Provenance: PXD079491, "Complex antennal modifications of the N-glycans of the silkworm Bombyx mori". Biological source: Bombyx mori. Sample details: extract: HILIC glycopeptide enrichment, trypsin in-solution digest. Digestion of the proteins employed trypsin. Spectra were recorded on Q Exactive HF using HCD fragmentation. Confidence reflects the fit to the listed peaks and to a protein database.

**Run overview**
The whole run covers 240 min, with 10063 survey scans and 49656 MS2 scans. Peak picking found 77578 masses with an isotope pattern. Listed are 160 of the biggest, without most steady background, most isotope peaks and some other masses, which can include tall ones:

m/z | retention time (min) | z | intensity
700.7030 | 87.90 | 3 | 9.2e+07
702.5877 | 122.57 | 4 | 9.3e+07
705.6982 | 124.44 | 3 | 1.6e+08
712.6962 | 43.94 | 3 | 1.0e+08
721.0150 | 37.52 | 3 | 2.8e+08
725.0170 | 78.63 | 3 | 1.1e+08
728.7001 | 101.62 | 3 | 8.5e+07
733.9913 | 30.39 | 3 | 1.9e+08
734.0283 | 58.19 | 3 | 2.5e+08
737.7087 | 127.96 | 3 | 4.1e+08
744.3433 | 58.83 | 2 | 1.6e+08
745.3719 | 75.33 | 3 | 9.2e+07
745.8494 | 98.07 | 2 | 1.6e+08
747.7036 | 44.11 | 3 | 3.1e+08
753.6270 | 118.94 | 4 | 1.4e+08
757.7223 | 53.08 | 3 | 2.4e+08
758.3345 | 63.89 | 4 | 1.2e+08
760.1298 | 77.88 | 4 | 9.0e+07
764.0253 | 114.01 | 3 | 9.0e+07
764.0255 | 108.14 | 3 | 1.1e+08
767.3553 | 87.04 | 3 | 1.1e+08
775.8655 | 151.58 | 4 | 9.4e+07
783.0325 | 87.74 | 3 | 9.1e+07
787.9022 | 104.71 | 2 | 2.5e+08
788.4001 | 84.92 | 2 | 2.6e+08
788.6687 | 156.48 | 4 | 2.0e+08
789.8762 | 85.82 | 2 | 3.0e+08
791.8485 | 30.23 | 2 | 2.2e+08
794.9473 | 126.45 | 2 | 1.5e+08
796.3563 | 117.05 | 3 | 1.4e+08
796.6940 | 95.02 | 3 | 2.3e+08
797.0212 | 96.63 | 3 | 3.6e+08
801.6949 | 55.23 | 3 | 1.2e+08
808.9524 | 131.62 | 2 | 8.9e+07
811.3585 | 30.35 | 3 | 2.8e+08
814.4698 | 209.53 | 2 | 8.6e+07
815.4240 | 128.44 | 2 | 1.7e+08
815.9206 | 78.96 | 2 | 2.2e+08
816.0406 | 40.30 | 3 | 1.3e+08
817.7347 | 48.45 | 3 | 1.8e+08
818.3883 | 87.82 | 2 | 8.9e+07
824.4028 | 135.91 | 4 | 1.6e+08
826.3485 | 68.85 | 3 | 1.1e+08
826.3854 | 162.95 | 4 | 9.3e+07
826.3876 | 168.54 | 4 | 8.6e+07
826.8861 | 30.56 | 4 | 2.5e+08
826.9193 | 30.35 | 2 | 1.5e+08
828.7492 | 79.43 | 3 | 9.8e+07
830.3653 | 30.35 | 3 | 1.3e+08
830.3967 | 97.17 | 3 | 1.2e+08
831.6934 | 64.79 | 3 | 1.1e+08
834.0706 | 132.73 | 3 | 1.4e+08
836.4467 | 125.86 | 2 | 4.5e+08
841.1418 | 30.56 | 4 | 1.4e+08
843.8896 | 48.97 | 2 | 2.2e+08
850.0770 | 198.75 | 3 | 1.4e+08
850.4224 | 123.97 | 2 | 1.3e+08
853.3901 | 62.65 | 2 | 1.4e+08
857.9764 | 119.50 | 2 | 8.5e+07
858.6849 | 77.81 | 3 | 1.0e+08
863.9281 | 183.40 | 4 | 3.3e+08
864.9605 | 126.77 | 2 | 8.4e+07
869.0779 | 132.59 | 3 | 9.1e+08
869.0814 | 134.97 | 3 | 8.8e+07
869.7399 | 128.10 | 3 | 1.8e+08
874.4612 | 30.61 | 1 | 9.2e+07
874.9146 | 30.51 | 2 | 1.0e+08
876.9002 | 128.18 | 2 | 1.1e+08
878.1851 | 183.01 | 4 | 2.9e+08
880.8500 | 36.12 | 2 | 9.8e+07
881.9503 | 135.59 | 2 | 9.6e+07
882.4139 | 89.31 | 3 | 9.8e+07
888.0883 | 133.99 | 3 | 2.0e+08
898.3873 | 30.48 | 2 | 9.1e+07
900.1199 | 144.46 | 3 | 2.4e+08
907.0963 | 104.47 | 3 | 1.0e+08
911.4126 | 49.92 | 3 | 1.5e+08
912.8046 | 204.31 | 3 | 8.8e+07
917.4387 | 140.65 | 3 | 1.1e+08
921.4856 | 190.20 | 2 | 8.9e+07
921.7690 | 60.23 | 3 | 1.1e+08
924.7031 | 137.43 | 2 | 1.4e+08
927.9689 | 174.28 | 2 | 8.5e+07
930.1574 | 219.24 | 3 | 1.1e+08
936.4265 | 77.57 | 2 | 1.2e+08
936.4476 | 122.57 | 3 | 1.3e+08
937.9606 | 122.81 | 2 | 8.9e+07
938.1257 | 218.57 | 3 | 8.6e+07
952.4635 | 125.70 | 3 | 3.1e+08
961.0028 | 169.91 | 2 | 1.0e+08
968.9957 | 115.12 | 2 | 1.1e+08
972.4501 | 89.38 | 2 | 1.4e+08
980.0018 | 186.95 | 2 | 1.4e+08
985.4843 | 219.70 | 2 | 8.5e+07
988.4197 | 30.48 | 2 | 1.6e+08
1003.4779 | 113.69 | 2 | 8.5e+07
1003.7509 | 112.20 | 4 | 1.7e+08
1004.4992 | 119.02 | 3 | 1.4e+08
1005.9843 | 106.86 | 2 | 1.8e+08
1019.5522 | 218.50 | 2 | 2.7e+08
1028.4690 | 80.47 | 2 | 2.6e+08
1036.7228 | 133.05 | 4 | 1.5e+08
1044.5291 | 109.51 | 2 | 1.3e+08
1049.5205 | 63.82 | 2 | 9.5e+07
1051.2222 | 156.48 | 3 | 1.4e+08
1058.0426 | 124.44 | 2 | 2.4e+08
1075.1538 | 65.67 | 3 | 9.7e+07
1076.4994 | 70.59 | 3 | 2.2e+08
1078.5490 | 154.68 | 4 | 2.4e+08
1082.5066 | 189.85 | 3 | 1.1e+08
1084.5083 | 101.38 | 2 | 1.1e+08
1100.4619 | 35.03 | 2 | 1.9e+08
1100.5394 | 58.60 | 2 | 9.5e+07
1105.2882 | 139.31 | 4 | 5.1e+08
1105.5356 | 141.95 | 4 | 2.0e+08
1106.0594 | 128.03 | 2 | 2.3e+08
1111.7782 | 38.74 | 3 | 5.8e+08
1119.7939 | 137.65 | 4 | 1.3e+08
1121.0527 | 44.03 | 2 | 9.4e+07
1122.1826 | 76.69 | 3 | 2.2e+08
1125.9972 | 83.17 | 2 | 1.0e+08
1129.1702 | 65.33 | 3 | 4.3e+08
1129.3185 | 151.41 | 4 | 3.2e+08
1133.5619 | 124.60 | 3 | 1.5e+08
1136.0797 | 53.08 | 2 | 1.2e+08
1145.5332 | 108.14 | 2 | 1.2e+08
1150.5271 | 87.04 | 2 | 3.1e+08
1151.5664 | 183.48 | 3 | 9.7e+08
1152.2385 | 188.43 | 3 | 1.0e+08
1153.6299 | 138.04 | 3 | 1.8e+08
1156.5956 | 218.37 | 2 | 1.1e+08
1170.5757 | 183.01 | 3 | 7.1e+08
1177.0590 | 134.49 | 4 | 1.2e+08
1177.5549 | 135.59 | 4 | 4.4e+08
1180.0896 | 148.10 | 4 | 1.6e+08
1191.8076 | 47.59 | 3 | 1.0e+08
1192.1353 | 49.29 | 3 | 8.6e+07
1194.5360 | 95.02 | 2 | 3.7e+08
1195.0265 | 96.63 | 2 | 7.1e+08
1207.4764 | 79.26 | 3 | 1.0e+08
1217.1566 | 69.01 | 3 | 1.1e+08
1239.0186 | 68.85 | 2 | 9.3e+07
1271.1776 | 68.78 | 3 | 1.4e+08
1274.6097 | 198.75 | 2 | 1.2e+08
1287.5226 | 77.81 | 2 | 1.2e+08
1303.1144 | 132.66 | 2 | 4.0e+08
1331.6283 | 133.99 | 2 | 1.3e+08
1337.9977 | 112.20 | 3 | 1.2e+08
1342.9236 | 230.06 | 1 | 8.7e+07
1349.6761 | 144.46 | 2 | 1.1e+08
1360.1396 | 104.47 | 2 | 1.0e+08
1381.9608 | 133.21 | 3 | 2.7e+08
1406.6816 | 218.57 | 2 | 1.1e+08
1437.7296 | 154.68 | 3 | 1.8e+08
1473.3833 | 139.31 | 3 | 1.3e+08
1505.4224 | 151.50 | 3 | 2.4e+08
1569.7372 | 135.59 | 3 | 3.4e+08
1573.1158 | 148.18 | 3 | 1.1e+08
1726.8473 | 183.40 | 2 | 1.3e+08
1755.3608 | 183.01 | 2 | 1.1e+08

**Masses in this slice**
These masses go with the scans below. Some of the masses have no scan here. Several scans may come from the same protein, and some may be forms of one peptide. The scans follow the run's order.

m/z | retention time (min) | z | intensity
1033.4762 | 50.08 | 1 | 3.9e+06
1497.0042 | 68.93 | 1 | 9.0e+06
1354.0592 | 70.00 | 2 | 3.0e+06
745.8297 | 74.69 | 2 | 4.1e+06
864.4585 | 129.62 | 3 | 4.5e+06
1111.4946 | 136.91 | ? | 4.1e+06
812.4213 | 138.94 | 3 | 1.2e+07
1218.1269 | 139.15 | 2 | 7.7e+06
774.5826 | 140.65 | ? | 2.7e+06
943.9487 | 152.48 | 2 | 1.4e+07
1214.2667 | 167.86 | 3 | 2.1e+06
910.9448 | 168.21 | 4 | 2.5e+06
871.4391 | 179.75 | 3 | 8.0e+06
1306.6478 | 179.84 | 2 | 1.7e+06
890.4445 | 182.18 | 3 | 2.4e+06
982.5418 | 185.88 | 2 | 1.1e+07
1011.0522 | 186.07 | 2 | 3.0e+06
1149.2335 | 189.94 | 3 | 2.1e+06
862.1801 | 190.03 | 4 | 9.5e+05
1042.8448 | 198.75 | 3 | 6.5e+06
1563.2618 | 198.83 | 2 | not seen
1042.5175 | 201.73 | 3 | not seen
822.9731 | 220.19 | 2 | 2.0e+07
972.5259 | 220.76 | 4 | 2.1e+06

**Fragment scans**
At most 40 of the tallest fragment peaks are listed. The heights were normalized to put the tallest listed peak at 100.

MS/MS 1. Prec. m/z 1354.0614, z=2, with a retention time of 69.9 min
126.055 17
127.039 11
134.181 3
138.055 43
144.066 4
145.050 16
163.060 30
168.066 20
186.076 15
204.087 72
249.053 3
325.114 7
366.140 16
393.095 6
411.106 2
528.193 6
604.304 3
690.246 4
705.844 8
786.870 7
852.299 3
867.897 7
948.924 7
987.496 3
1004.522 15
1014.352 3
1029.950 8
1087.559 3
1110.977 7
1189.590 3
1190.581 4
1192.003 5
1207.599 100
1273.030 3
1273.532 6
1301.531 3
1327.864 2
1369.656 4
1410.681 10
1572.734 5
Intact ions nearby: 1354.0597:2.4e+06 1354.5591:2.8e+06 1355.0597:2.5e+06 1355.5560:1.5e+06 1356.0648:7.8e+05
Annotation: no assignments
Best candidate: not identified

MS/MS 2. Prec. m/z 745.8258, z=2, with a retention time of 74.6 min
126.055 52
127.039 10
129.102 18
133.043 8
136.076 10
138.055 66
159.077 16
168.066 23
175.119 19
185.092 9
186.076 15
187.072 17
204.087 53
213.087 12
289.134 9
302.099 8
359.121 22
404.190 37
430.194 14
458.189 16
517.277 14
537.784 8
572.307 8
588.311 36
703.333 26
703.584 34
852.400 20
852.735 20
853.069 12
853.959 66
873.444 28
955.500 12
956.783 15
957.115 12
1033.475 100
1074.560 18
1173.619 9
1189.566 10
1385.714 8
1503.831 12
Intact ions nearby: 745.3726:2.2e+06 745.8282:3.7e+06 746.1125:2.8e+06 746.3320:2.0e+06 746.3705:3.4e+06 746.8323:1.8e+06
Annotation: 133.043 = C(cam) immonium | 159.077 = a2 | 175.119 = y1 | 187.072 = b2 | 302.099 = b3 | 359.121 = b4 | 404.190 = y4 | 430.194 = a5 | 458.189 = b5 | 517.277 = y5 | 588.311 = y6 | 873.444 = y9 | 1033.475 = y10 | 1189.566 = y12
Best candidate: DADGVC(cam)EGVAIGGDR
Chance of being right: 90%
Protein: ATP-citrate synthase (A0A8R2R5N8)

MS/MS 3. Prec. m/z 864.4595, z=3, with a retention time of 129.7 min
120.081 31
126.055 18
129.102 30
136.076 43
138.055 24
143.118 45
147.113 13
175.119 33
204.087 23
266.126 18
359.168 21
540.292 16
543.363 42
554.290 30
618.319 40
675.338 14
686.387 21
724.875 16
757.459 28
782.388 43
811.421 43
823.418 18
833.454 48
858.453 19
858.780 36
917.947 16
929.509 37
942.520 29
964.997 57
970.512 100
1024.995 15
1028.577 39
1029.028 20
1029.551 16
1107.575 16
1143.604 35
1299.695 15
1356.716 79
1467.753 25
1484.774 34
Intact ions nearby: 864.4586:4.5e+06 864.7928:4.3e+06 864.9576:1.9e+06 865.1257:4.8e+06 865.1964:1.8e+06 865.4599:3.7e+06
Annotation: 120.081 = F immonium | 175.119 = y1 | 266.126 = int HQ | 359.168 = b3 | 543.363 = y5 | 554.290 = b9^2+ | 618.319 = b10^2+ | 675.338 = b12^2+ | 686.387 = b6 | 724.875 = b13^2+ | 757.459 = y7 | 782.388 = b14^2+ | 811.421 = y16^2+ | 833.454 = b7 | 858.453 = p-H2O^3+ | 858.780 = p-NH3^3+ | 917.947 = b17^2+ | 929.509 = y9 | 942.520 = a8 | 970.512 = b8 | 1024.995 = b19^2+ | 1028.577 = y10 | 1107.575 = b9 | 1143.604 = y11 | 1299.695 = y13 | 1356.716 = y14 | 1467.753 = y15-NH3 | 1484.774 = y15
Best candidate: RSDTILFHHQGGVDVGDVDALAIR
Chance of being right: 99%
Protein: ATP-citrate synthase (A0A8R2R5N8)

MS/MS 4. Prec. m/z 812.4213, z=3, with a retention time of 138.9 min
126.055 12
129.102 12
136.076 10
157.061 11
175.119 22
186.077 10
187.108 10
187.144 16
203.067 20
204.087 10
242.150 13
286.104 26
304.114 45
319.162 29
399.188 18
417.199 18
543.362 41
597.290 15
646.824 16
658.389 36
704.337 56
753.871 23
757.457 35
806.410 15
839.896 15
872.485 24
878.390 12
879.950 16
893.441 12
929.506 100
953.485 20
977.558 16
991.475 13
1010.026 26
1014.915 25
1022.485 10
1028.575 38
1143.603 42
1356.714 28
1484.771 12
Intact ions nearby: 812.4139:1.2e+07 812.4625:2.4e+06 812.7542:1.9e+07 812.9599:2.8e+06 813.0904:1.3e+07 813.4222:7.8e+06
Compared with scan 3, the neutral mass is about 156.11 Da lighter. Shared peaks include scan 3's y1, y5, y7, y9, y10, y11, y14 and y15. Shifted by that mass, divided by the ion's charge: that scan's b12^2+ to 597.290 (b11^2+ here), b13^2+ to 646.824 (b12^2+ here), b14^2+ to 704.337 (b13^2+ here), b17^2+ to 839.896 (b16^2+ here).
Annotation: 175.119 = y1 | 203.067 = b2 | 286.104 = b3-H2O | 304.114 = b3 | 399.188 = b4-H2O | 417.199 = b4 | 543.362 = y5 | 597.290 = b11^2+ | 646.824 = b12^2+ | 658.389 = y6 | 704.337 = b13^2+ | 753.871 = b14^2+ | 757.457 = y7 | 806.410 = p-H2O^3+ | 839.896 = b16^2+ | 872.485 = y8 | 879.950 = y17^2+ | 929.506 = y9 | 953.485 = y18^2+ | 1010.026 = y19^2+ | 1028.575 = y10 | 1143.603 = y11 | 1356.714 = y14 | 1484.771 = y15
Best candidate: SDTILFHHQGGVDVGDVDALAIR
Chance of being right: 99%
Protein: ATP-citrate synthase (A0A8R2R5N8)

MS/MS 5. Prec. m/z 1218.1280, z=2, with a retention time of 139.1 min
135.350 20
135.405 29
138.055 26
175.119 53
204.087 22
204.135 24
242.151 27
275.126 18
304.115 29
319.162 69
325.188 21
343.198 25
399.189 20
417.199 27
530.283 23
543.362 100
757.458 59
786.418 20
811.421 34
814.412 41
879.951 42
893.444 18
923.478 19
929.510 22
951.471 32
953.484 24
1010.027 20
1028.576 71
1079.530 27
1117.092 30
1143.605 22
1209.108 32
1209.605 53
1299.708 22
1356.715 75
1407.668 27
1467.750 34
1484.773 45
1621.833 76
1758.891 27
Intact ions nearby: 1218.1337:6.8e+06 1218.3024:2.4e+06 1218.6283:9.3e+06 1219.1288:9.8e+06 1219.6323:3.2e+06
Same neutral mass as scan 4, at another charge and at about the same time. Recurring here: scan 4's y9, y10, y11, y14, y15, y17^2+, y18^2+ and y19^2+.
Annotation: 175.119 = y1 | 275.126 = int HH | 304.115 = b3 | 399.189 = b4-H2O | 417.199 = b4 | 530.283 = b5 | 543.362 = y5 | 757.458 = y7 | 786.418 = a7 | 811.421 = y16^2+ | 814.412 = b7 | 879.951 = y17^2+ | 923.478 = a8 | 929.510 = y9 | 951.471 = b8 | 953.484 = y18^2+ | 1010.027 = y19^2+ | 1028.576 = y10 | 1079.530 = b9 | 1117.092 = y21^2+ | 1143.605 = y11 | 1209.108 = p-H2O^2+ | 1209.605 = p-NH3^2+ | 1356.715 = y14 | 1407.668 = b13 | 1467.750 = y15-NH3 | 1484.773 = y15 | 1621.833 = y16 | 1758.891 = y17
Best candidate: SDTILFHHQGGVDVGDVDALAIR
Chance of being right: 99%
Protein: ATP-citrate synthase (A0A8R2R5N8)

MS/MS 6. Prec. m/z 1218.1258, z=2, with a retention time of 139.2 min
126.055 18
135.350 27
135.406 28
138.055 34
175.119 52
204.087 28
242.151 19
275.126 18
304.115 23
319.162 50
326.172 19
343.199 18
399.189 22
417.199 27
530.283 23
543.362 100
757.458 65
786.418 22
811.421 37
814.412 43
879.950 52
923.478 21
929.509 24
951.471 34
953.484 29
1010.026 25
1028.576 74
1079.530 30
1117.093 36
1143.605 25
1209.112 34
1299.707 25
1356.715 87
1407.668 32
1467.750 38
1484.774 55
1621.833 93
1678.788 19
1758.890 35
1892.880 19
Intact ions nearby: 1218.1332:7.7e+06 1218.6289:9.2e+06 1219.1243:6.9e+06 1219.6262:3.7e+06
The same precursor as scan 5 and at about the same time. Recurring here: that scan's y15, y16, y16^2+, y17, y17^2+, y18^2+, y19^2+ and y21^2+.
Annotation: 175.119 = y1 | 275.126 = int HH | 304.115 = b3 | 399.189 = b4-H2O | 417.199 = b4 | 530.283 = b5 | 543.362 = y5 | 757.458 = y7 | 786.418 = a7 | 811.421 = y16^2+ | 814.412 = b7 | 879.950 = y17^2+ | 923.478 = a8 | 929.509 = y9 | 951.471 = b8 | 953.484 = y18^2+ | 1010.026 = y19^2+ | 1028.576 = y10 | 1079.530 = b9 | 1117.093 = y21^2+ | 1143.605 = y11 | 1209.112 = p-H2O^2+ | 1356.715 = y14 | 1407.668 = b13 | 1467.750 = y15-NH3 | 1484.774 = y15 | 1621.833 = y16 | 1678.788 = b16 | 1758.890 = y17 | 1892.880 = b18
Best candidate: SDTILFHHQGGVDVGDVDALAIR
Chance of being right: 99%
Protein: ATP-citrate synthase (A0A8R2R5N8)

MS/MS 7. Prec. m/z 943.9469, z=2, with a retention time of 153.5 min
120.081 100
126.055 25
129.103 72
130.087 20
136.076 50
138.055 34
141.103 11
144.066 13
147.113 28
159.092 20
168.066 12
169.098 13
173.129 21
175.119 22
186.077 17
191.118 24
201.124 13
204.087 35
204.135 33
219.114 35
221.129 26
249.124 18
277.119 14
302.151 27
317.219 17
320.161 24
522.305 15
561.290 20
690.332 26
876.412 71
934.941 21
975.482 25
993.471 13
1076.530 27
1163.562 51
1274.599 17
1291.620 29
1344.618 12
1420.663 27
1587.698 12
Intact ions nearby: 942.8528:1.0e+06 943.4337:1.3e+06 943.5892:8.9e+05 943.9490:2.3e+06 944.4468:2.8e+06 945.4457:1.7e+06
Annotation: 120.081 = F immonium | 129.103 = y1-H2O | 130.087 = y1-NH3 | 147.113 = y1 | 159.092 = W immonium | 173.129 = int TV-CO | 191.118 = a2 | 201.124 = int TV | 204.135 = y2 | 219.114 = b2 | 221.129 = int TF-CO | 249.124 = int TF | 277.119 = int FE | 302.151 = b3-H2O | 317.219 = y3 | 320.161 = b3 | 561.290 = y5 | 690.332 = y6 | 876.412 = y7 | 934.941 = p-H2O^2+ | 975.482 = y8 | 993.471 = b9-H2O | 1076.530 = y9 | 1163.562 = y10 | 1274.599 = y11-NH3 | 1291.620 = y11 | 1420.663 = y12
Best candidate: FATFEQSTVWEDELGK
Chance of being right: 99%
Protein: ATP-citrate synthase (A0A8R2R5N8)

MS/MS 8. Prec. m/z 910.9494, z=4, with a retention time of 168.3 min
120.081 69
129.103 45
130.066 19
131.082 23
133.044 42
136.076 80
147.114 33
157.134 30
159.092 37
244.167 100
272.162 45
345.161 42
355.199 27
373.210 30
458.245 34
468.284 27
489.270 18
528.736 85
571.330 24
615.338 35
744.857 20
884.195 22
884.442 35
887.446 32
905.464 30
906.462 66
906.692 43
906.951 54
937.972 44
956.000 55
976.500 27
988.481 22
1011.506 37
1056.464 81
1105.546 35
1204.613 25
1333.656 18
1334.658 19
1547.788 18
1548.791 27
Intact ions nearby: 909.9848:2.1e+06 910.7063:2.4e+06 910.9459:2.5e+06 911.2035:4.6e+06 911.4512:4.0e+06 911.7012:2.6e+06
Annotation: 120.081 = F immonium | 129.103 = y1-H2O | 133.044 = C(cam) immonium | 147.114 = y1 | 159.092 = W immonium | 272.162 = int IGT | 744.857 = b13^2+ | 887.446 = y18^2+ | 906.692 = p-NH3^4+ | 937.972 = y19^2+ | 1011.506 = y20^2+
Best candidate: KPLVAWC(cam)IGTC(cam)SDMFTSEVQFGHAGSLAGSAVEK
Chance of being right: 60%
Protein: ATP-citrate synthase (A0A8R2R5N8), if the peptide is right

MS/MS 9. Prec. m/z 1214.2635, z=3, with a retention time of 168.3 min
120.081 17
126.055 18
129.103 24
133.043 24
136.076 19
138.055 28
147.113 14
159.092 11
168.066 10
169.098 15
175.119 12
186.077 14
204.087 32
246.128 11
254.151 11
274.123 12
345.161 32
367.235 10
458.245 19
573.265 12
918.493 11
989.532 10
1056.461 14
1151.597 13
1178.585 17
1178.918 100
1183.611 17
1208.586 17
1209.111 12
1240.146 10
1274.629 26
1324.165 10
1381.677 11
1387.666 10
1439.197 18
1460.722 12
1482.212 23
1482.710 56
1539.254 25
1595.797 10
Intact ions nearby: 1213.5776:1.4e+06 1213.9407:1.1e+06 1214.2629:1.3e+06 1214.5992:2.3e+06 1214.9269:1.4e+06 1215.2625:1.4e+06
Annotation: 120.081 = F immonium | 129.103 = y1-H2O | 133.043 = C(cam) immonium | 147.113 = y1 | 159.092 = W immonium | 918.493 = y10 | 989.532 = y11 | 1183.611 = y13 | 1208.586 = p-NH3^3+
Best candidate: KPLVAWC(cam)IGTC(cam)SDMFTSEVQFGHAGSLAGSAVEK
Chance of being right: 60%
Protein: ATP-citrate synthase (A0A8R2R5N8), if the peptide is right

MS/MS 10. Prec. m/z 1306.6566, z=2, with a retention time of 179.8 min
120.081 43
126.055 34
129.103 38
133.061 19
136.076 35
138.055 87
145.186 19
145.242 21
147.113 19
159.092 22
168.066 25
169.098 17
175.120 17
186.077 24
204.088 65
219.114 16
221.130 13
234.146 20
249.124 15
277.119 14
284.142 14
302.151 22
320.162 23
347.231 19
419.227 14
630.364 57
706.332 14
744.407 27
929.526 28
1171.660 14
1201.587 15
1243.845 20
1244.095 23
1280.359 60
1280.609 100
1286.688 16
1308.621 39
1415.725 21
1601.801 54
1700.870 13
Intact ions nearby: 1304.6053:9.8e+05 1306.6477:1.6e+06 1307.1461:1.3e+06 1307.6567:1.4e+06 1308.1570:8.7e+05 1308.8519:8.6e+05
Against scan 7, this peptide measures about 725.42 Da heavier. The peaks in common include scan 7's b2, b3 and y1. Shifted by that mass: scan 7's y5 to 1286.688 (y11 here), y6 to 1415.725 (y12 here), y7 to 1601.801 (y13 here), y8 to 1700.870 (y14 here).
Annotation: 120.081 = F immonium | 129.103 = y1-H2O | 147.113 = y1 | 159.092 = W immonium | 219.114 = b2 | 234.146 = y2 | 302.151 = b3-H2O | 320.162 = b3 | 347.231 = y3 | 630.364 = y5 | 744.407 = y6 | 929.526 = y8 | 1171.660 = y10 | 1286.688 = y11 | 1415.725 = y12 | 1601.801 = y13 | 1700.870 = y14
Best candidate: FATFEQSTVWEDELGKNPWLSK
Chance of being right: 99%
Protein: ATP-citrate synthase (A0A8R2R5N8)

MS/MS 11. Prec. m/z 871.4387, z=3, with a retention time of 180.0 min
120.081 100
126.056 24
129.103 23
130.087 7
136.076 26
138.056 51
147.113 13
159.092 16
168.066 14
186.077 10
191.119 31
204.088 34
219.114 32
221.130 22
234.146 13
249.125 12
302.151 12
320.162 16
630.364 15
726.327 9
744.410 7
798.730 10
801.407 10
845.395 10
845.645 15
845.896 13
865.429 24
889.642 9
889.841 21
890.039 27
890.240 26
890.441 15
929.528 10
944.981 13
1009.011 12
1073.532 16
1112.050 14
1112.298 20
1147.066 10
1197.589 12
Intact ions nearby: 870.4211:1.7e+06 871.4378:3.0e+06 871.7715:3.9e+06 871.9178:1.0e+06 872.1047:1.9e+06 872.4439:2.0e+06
Same neutral mass as scan 10, at another charge and at about the same time. The peaks in common include scan 10's b2, b3, y1, y2, y5, y6 and y8.
Annotation: 120.081 = F immonium | 129.103 = y1-H2O | 130.087 = y1-NH3 | 147.113 = y1 | 159.092 = W immonium | 191.119 = a2 | 219.114 = b2 | 221.130 = int TF-CO | 234.146 = y2 | 249.125 = int TF | 302.151 = b3-H2O | 320.162 = b3 | 630.364 = y5 | 744.410 = y6 | 798.730 = y20^3+ | 801.407 = y13^2+ | 865.429 = p-H2O^3+ | 929.528 = y8 | 944.981 = y16^2+ | 1009.011 = y17^2+ | 1073.532 = y18^2+ | 1147.066 = y19^2+ | 1197.589 = y20^2+
Best candidate: FATFEQSTVWEDELGKNPWLSK
Chance of being right: 99%
Protein: ATP-citrate synthase (A0A8R2R5N8)

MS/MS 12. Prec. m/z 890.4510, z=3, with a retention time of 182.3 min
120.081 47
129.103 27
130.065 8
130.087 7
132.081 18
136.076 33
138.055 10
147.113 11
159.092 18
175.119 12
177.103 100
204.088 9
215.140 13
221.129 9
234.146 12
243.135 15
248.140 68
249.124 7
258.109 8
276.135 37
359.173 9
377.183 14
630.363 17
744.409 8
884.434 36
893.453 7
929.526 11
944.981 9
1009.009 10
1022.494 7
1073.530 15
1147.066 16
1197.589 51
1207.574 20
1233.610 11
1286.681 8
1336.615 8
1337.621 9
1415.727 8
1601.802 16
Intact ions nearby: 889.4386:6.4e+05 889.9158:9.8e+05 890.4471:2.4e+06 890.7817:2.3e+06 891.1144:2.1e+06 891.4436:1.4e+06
Compared with scan 10, the neutral mass is about 57.03 Da heavier. Shared peaks include that scan's y1, y2, y5, y6, y8, y11, y12 and y13.
Annotation: 120.081 = F immonium | 129.103 = y1-H2O | 130.087 = y1-NH3 | 147.113 = y1 | 159.092 = W immonium | 177.103 = a1 | 215.140 = int EL-CO | 221.129 = int TF-CO | 234.146 = y2 | 243.135 = int EL | 248.140 = a2 | 249.124 = int TF | 258.109 = int EQ | 276.135 = b2 | 359.173 = b3-H2O | 377.183 = b3 | 630.363 = y5 | 744.409 = y6 | 884.434 = p-H2O^3+ | 929.526 = y8 | 944.981 = y16^2+ | 1009.009 = y17^2+ | 1073.530 = y18^2+ | 1147.066 = y19^2+ | 1197.589 = y20^2+ | 1286.681 = y11 | 1415.727 = y12 | 1601.802 = y13
Best candidate: (cam)-FATFEQSTVWEDELGKNPWLSK
Chance of being right: 65%
Protein: ATP-citrate synthase (A0A8R2R5N8), if the peptide is right

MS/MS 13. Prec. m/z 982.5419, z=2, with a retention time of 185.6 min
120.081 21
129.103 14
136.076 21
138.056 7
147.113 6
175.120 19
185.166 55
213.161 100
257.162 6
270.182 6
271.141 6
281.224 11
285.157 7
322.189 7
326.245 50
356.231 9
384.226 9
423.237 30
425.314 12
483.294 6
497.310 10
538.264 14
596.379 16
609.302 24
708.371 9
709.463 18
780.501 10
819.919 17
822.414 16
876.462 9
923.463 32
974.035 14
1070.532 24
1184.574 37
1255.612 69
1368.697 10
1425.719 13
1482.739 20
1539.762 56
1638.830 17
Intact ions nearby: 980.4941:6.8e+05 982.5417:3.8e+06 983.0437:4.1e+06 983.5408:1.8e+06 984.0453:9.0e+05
Annotation: 120.081 = F immonium | 175.120 = y1 | 185.166 = a2 | 213.161 = b2 | 270.182 = int IVG | 271.141 = int VGGG | 285.157 = int NVA | 322.189 = y2 | 326.245 = b3 | 423.237 = y3 | 425.314 = b4 | 538.264 = y4 | 596.379 = b7 | 609.302 = y5 | 708.371 = y6 | 709.463 = b8 | 780.501 = b9 | 819.919 = y16^2+ | 822.414 = y7 | 876.462 = y17^2+ | 923.463 = y8 | 1070.532 = y9 | 1184.574 = y10 | 1255.612 = y11 | 1368.697 = y12 | 1425.719 = y13 | 1482.739 = y14 | 1539.762 = y15 | 1638.830 = y16
Best candidate: VLIVGGGIANFTNVADTFR
Chance of being right: 99%
Protein: ATP-citrate synthase (A0A8R2R5N8)

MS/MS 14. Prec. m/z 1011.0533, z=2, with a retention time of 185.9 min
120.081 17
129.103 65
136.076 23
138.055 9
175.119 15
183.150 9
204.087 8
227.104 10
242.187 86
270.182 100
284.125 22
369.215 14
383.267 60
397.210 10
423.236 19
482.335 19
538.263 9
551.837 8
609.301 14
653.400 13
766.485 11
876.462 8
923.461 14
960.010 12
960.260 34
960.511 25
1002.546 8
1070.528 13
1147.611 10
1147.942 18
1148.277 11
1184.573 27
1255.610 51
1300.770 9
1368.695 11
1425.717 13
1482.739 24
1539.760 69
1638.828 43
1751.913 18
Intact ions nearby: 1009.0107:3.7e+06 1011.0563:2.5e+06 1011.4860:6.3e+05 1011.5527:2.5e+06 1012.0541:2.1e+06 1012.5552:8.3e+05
Compared with scan 13, the neutral mass is about 57.02 Da heavier. Shared peaks include that scan's y10, y11, y12, y13, y14, y15, y16 and y17^2+. Shifted by that mass: scan 13's b2 to 270.182, b3 to 383.267, b4 to 482.335, b7 to 653.400, b8 to 766.485.
Annotation: 120.081 = F immonium | 129.103 = a1 | 175.119 = y1 | 242.187 = a2 | 270.182 = b2 | 383.267 = b3 | 423.236 = y3 | 482.335 = b4 | 538.263 = y4 | 609.301 = y5 | 653.400 = b7 | 766.485 = b8 | 876.462 = y17^2+ | 923.461 = y8 | 1070.528 = y9 | 1184.573 = y10 | 1255.610 = y11 | 1368.695 = y12 | 1425.717 = y13 | 1482.739 = y14 | 1539.760 = y15 | 1638.828 = y16 | 1751.913 = y17
Best candidate: (cam)-VLIVGGGIANFTNVADTFR
Chance of being right: 65%
Protein: ATP-citrate synthase (A0A8R2R5N8), if the peptide is right

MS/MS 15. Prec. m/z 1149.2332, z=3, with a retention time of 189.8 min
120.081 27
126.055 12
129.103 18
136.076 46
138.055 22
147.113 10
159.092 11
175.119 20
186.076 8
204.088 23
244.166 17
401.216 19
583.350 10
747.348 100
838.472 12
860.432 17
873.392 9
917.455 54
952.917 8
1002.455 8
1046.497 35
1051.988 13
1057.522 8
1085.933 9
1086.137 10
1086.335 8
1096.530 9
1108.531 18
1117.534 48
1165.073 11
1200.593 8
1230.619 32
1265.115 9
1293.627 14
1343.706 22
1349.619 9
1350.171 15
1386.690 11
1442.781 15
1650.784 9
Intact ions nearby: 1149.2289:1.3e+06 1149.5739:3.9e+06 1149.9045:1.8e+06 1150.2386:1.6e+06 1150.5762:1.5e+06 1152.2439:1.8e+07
Annotation: 136.076 = Y immonium | 175.119 = y1 | 747.348 = y6 | 860.432 = y7 | 917.455 = y8 | 952.917 = b17^2+ | 1002.455 = b18^2+ | 1046.497 = y9 | 1051.988 = b19^2+ | 1096.530 = y29^3+ | 1108.531 = b20^2+ | 1117.534 = y10 | 1165.073 = b21^2+ | 1200.593 = b22^2+ | 1230.619 = y11 | 1265.115 = b23^2+ | 1293.627 = b24^2+ | 1343.706 = y12 | 1350.171 = b25^2+ | 1442.781 = y13
Best candidate: SAYDSTMQAMQHPQINTVVIIAEGIPENMTR
Chance of being right: 90%
Protein: ATP-citrate synthase (A0A8R2R5N8)

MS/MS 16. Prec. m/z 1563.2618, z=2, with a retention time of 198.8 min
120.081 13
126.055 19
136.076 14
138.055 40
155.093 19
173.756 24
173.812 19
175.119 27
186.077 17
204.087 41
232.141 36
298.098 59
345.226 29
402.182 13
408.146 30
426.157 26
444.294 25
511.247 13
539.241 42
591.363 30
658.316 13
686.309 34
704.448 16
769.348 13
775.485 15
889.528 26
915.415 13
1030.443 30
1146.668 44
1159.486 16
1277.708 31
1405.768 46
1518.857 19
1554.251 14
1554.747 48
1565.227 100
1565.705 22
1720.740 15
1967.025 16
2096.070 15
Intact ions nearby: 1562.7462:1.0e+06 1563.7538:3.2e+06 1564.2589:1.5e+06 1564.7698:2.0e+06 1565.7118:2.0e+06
Annotation: 120.081 = F immonium | 136.076 = Y immonium | 175.119 = y1 | 232.141 = y2 | 298.098 = b2 | 345.226 = y3 | 402.182 = int C(cam)QL | 408.146 = b3-H2O | 426.157 = b3 | 444.294 = y4 | 511.247 = a4 | 539.241 = b4 | 591.363 = y5 | 658.316 = a5 | 686.309 = b5 | 704.448 = y6 | 769.348 = b6-H2O | 775.485 = y7 | 889.528 = y8 | 915.415 = b7 | 1030.443 = b8 | 1146.668 = y11 | 1159.486 = b9 | 1277.708 = y12 | 1405.768 = y13 | 1518.857 = y14 | 1554.251 = p-H2O^2+ | 1554.747 = p-NH3^2+ | 1720.740 = b14 | 1967.025 = y18 | 2096.070 = y19
Best candidate: HC(cam)QLFTQDEGNNYIQMGSINALFVLGR
Chance of being right: 99%
Protein: ATP-citrate synthase (A0A8R2R5N8)

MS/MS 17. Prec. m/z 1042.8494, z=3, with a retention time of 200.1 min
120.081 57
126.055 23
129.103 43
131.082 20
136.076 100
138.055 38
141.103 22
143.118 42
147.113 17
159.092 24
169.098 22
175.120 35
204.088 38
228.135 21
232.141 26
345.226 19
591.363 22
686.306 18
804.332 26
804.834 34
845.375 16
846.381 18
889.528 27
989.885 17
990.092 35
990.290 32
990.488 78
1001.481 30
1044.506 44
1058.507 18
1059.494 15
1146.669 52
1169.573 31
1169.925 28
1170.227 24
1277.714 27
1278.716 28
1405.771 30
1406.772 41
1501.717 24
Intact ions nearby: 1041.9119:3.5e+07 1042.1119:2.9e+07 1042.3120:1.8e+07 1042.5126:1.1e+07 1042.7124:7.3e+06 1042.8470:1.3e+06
Annotation: 120.081 = F immonium | 136.076 = Y immonium | 175.120 = y1 | 232.141 = y2 | 345.226 = y3 | 591.363 = y5 | 686.306 = b5 | 804.332 = b13^2+ | 804.834 = b13^2+ iso1 | 889.528 = y8 | 1146.669 = y11 | 1277.714 = y12 | 1278.716 = y12 iso1 | 1405.771 = y13 | 1406.772 = y13 iso1
Best candidate: HC(cam)QLFTQDEGNNYIQMGSINALFVLGR at M+1
Chance of being right: 80%
Protein: ATP-citrate synthase (A0A8R2R5N8), if the peptide is right

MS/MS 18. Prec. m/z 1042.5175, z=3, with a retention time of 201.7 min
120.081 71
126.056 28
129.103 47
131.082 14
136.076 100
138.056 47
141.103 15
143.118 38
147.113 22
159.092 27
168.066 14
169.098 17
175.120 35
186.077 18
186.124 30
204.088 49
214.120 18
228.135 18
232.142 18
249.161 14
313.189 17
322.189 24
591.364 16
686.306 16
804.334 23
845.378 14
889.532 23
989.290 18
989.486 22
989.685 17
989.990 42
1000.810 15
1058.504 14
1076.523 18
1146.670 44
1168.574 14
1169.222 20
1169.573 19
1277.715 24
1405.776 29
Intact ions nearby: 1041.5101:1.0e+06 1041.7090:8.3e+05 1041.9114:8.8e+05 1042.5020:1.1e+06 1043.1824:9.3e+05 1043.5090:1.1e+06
Same neutral mass as scan 16, at another charge, but 3 min later. Recurring here: scan 16's b5, y1, y2, y5, y8, y11, y12 and y13.
Annotation: 120.081 = F immonium | 136.076 = Y immonium | 175.120 = y1 | 232.142 = y2 | 591.364 = y5 | 686.306 = b5 | 804.334 = b13^2+ | 889.532 = y8 | 1146.670 = y11 | 1277.715 = y12 | 1405.776 = y13
Best candidate: HC(cam)QLFTQDEGNNYIQMGSINALFVLGR
Chance of being right: 90%
Protein: ATP-citrate synthase (A0A8R2R5N8)

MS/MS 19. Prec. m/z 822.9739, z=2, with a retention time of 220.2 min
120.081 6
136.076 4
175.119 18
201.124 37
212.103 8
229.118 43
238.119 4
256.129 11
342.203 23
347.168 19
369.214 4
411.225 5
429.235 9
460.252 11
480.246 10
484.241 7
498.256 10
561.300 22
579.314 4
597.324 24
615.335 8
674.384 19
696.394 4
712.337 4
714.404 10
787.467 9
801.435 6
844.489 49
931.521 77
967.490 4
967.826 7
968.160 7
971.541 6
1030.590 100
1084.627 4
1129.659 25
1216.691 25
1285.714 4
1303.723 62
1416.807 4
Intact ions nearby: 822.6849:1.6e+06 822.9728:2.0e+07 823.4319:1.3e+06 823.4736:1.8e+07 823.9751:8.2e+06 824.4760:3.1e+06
Annotation: 175.119 = y1 | 201.124 = a2 | 229.118 = b2 | 342.203 = b3 | 347.168 = y3 | 411.225 = b4-H2O | 429.235 = b4 | 460.252 = y4 | 498.256 = b5-H2O | 561.300 = y5 | 597.324 = b6-H2O | 615.335 = b6 | 674.384 = y6 | 696.394 = b7-H2O | 714.404 = b7 | 787.467 = y7 | 801.435 = b8 | 844.489 = y8 | 931.521 = y9 | 971.541 = b10 | 1030.590 = y10 | 1084.627 = b11 | 1129.659 = y11 | 1216.691 = y12 | 1285.714 = y13-H2O | 1303.723 = y13 | 1416.807 = y14
Best candidate: DLISSVVSGLLTIGDR
Chance of being right: 99%
Protein: ATP-citrate synthase (A0A8R2R5N8)

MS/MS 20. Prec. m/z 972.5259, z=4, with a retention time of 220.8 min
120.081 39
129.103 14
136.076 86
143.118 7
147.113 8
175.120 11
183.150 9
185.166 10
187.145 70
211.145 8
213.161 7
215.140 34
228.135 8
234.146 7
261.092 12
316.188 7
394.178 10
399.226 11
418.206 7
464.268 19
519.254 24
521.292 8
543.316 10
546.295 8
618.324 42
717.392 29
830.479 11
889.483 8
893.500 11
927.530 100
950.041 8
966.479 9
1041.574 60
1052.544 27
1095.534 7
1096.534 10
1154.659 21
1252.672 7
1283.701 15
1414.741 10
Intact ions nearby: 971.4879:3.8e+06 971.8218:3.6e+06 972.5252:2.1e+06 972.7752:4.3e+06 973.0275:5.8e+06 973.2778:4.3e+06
Annotation: 120.081 = F immonium | 136.076 = Y immonium | 175.120 = y1 | 183.150 = int PL-CO | 185.166 = int IV-CO | 187.145 = a2 | 211.145 = int PL | 213.161 = int IV | 215.140 = b2 | 228.135 = int IN | 261.092 = int ME | 316.188 = b3 | 399.226 = b4-H2O | 418.206 = y3 | 464.268 = y8^2+ | 519.254 = y4 | 521.292 = y9^2+ | 546.295 = b5-H2O | 618.324 = y5 | 717.392 = y6 | 830.479 = y7 | 893.500 = b15^2+ | 927.530 = y8 | 950.041 = b16^2+ | 1041.574 = y9 | 1154.659 = y10 | 1283.701 = y11 | 1414.741 = y12
Best candidate: TLTTFIVSLYRVYIDLYFTYMEINPLVVTNER
Chance of being right: 90%
Protein: ATP-citrate synthase (A0A8R2R5N8)

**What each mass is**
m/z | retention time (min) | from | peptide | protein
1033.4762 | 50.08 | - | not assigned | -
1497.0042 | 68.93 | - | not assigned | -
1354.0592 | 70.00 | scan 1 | not assigned | -
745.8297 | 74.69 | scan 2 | DADGVC(cam)EGVAIGGDR | ATP-citrate synthase (A0A8R2R5N8)
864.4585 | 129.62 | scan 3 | RSDTILFHHQGGVDVGDVDALAIR | ATP-citrate synthase (A0A8R2R5N8)
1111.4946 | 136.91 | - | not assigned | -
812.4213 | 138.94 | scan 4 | SDTILFHHQGGVDVGDVDALAIR | ATP-citrate synthase (A0A8R2R5N8)
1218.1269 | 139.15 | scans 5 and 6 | SDTILFHHQGGVDVGDVDALAIR | ATP-citrate synthase (A0A8R2R5N8)
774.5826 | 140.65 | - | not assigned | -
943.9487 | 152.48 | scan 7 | FATFEQSTVWEDELGK | ATP-citrate synthase (A0A8R2R5N8)
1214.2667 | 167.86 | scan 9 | KPLVAWC(cam)IGTC(cam)SDMFTSEVQFGHAGSLAGSAVEK (uncertain) | ATP-citrate synthase (A0A8R2R5N8), if the peptide is right
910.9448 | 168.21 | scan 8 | KPLVAWC(cam)IGTC(cam)SDMFTSEVQFGHAGSLAGSAVEK (uncertain) | ATP-citrate synthase (A0A8R2R5N8), if the peptide is right
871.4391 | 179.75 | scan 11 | FATFEQSTVWEDELGKNPWLSK | ATP-citrate synthase (A0A8R2R5N8)
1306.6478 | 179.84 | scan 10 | FATFEQSTVWEDELGKNPWLSK | ATP-citrate synthase (A0A8R2R5N8)
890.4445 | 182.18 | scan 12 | (cam)-FATFEQSTVWEDELGKNPWLSK (uncertain) | ATP-citrate synthase (A0A8R2R5N8), if the peptide is right
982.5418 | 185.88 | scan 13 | VLIVGGGIANFTNVADTFR | ATP-citrate synthase (A0A8R2R5N8)
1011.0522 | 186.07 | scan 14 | (cam)-VLIVGGGIANFTNVADTFR (uncertain) | ATP-citrate synthase (A0A8R2R5N8), if the peptide is right
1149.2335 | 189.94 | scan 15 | SAYDSTMQAMQHPQINTVVIIAEGIPENMTR | ATP-citrate synthase (A0A8R2R5N8)
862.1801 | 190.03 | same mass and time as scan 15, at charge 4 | SAYDSTMQAMQHPQINTVVIIAEGIPENMTR | ATP-citrate synthase (A0A8R2R5N8)
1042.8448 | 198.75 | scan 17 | HC(cam)QLFTQDEGNNYIQMGSINALFVLGR at M+1 (uncertain) | ATP-citrate synthase (A0A8R2R5N8), if the peptide is right
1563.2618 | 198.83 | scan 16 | HC(cam)QLFTQDEGNNYIQMGSINALFVLGR | ATP-citrate synthase (A0A8R2R5N8)
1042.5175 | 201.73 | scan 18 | HC(cam)QLFTQDEGNNYIQMGSINALFVLGR | ATP-citrate synthase (A0A8R2R5N8)
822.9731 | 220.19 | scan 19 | DLISSVVSGLLTIGDR | ATP-citrate synthase (A0A8R2R5N8)
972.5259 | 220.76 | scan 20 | TLTTFIVSLYRVYIDLYFTYMEINPLVVTNER | ATP-citrate synthase (A0A8R2R5N8)

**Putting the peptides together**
- Scans 2, 3, 4, 5, 6, 7, 10, 11, 13, 15, 16, 18, 19 and 20: 10 peptides of ATP-citrate synthase (A0A8R2R5N8). These scans cover residues 30-51, 127-150, 180-211, 337-355, 566-596, 666-680, 908-923 and 1028-1054 of its 1087 residues. Scans 8, 9, 12, 14 and 17 may belong here too.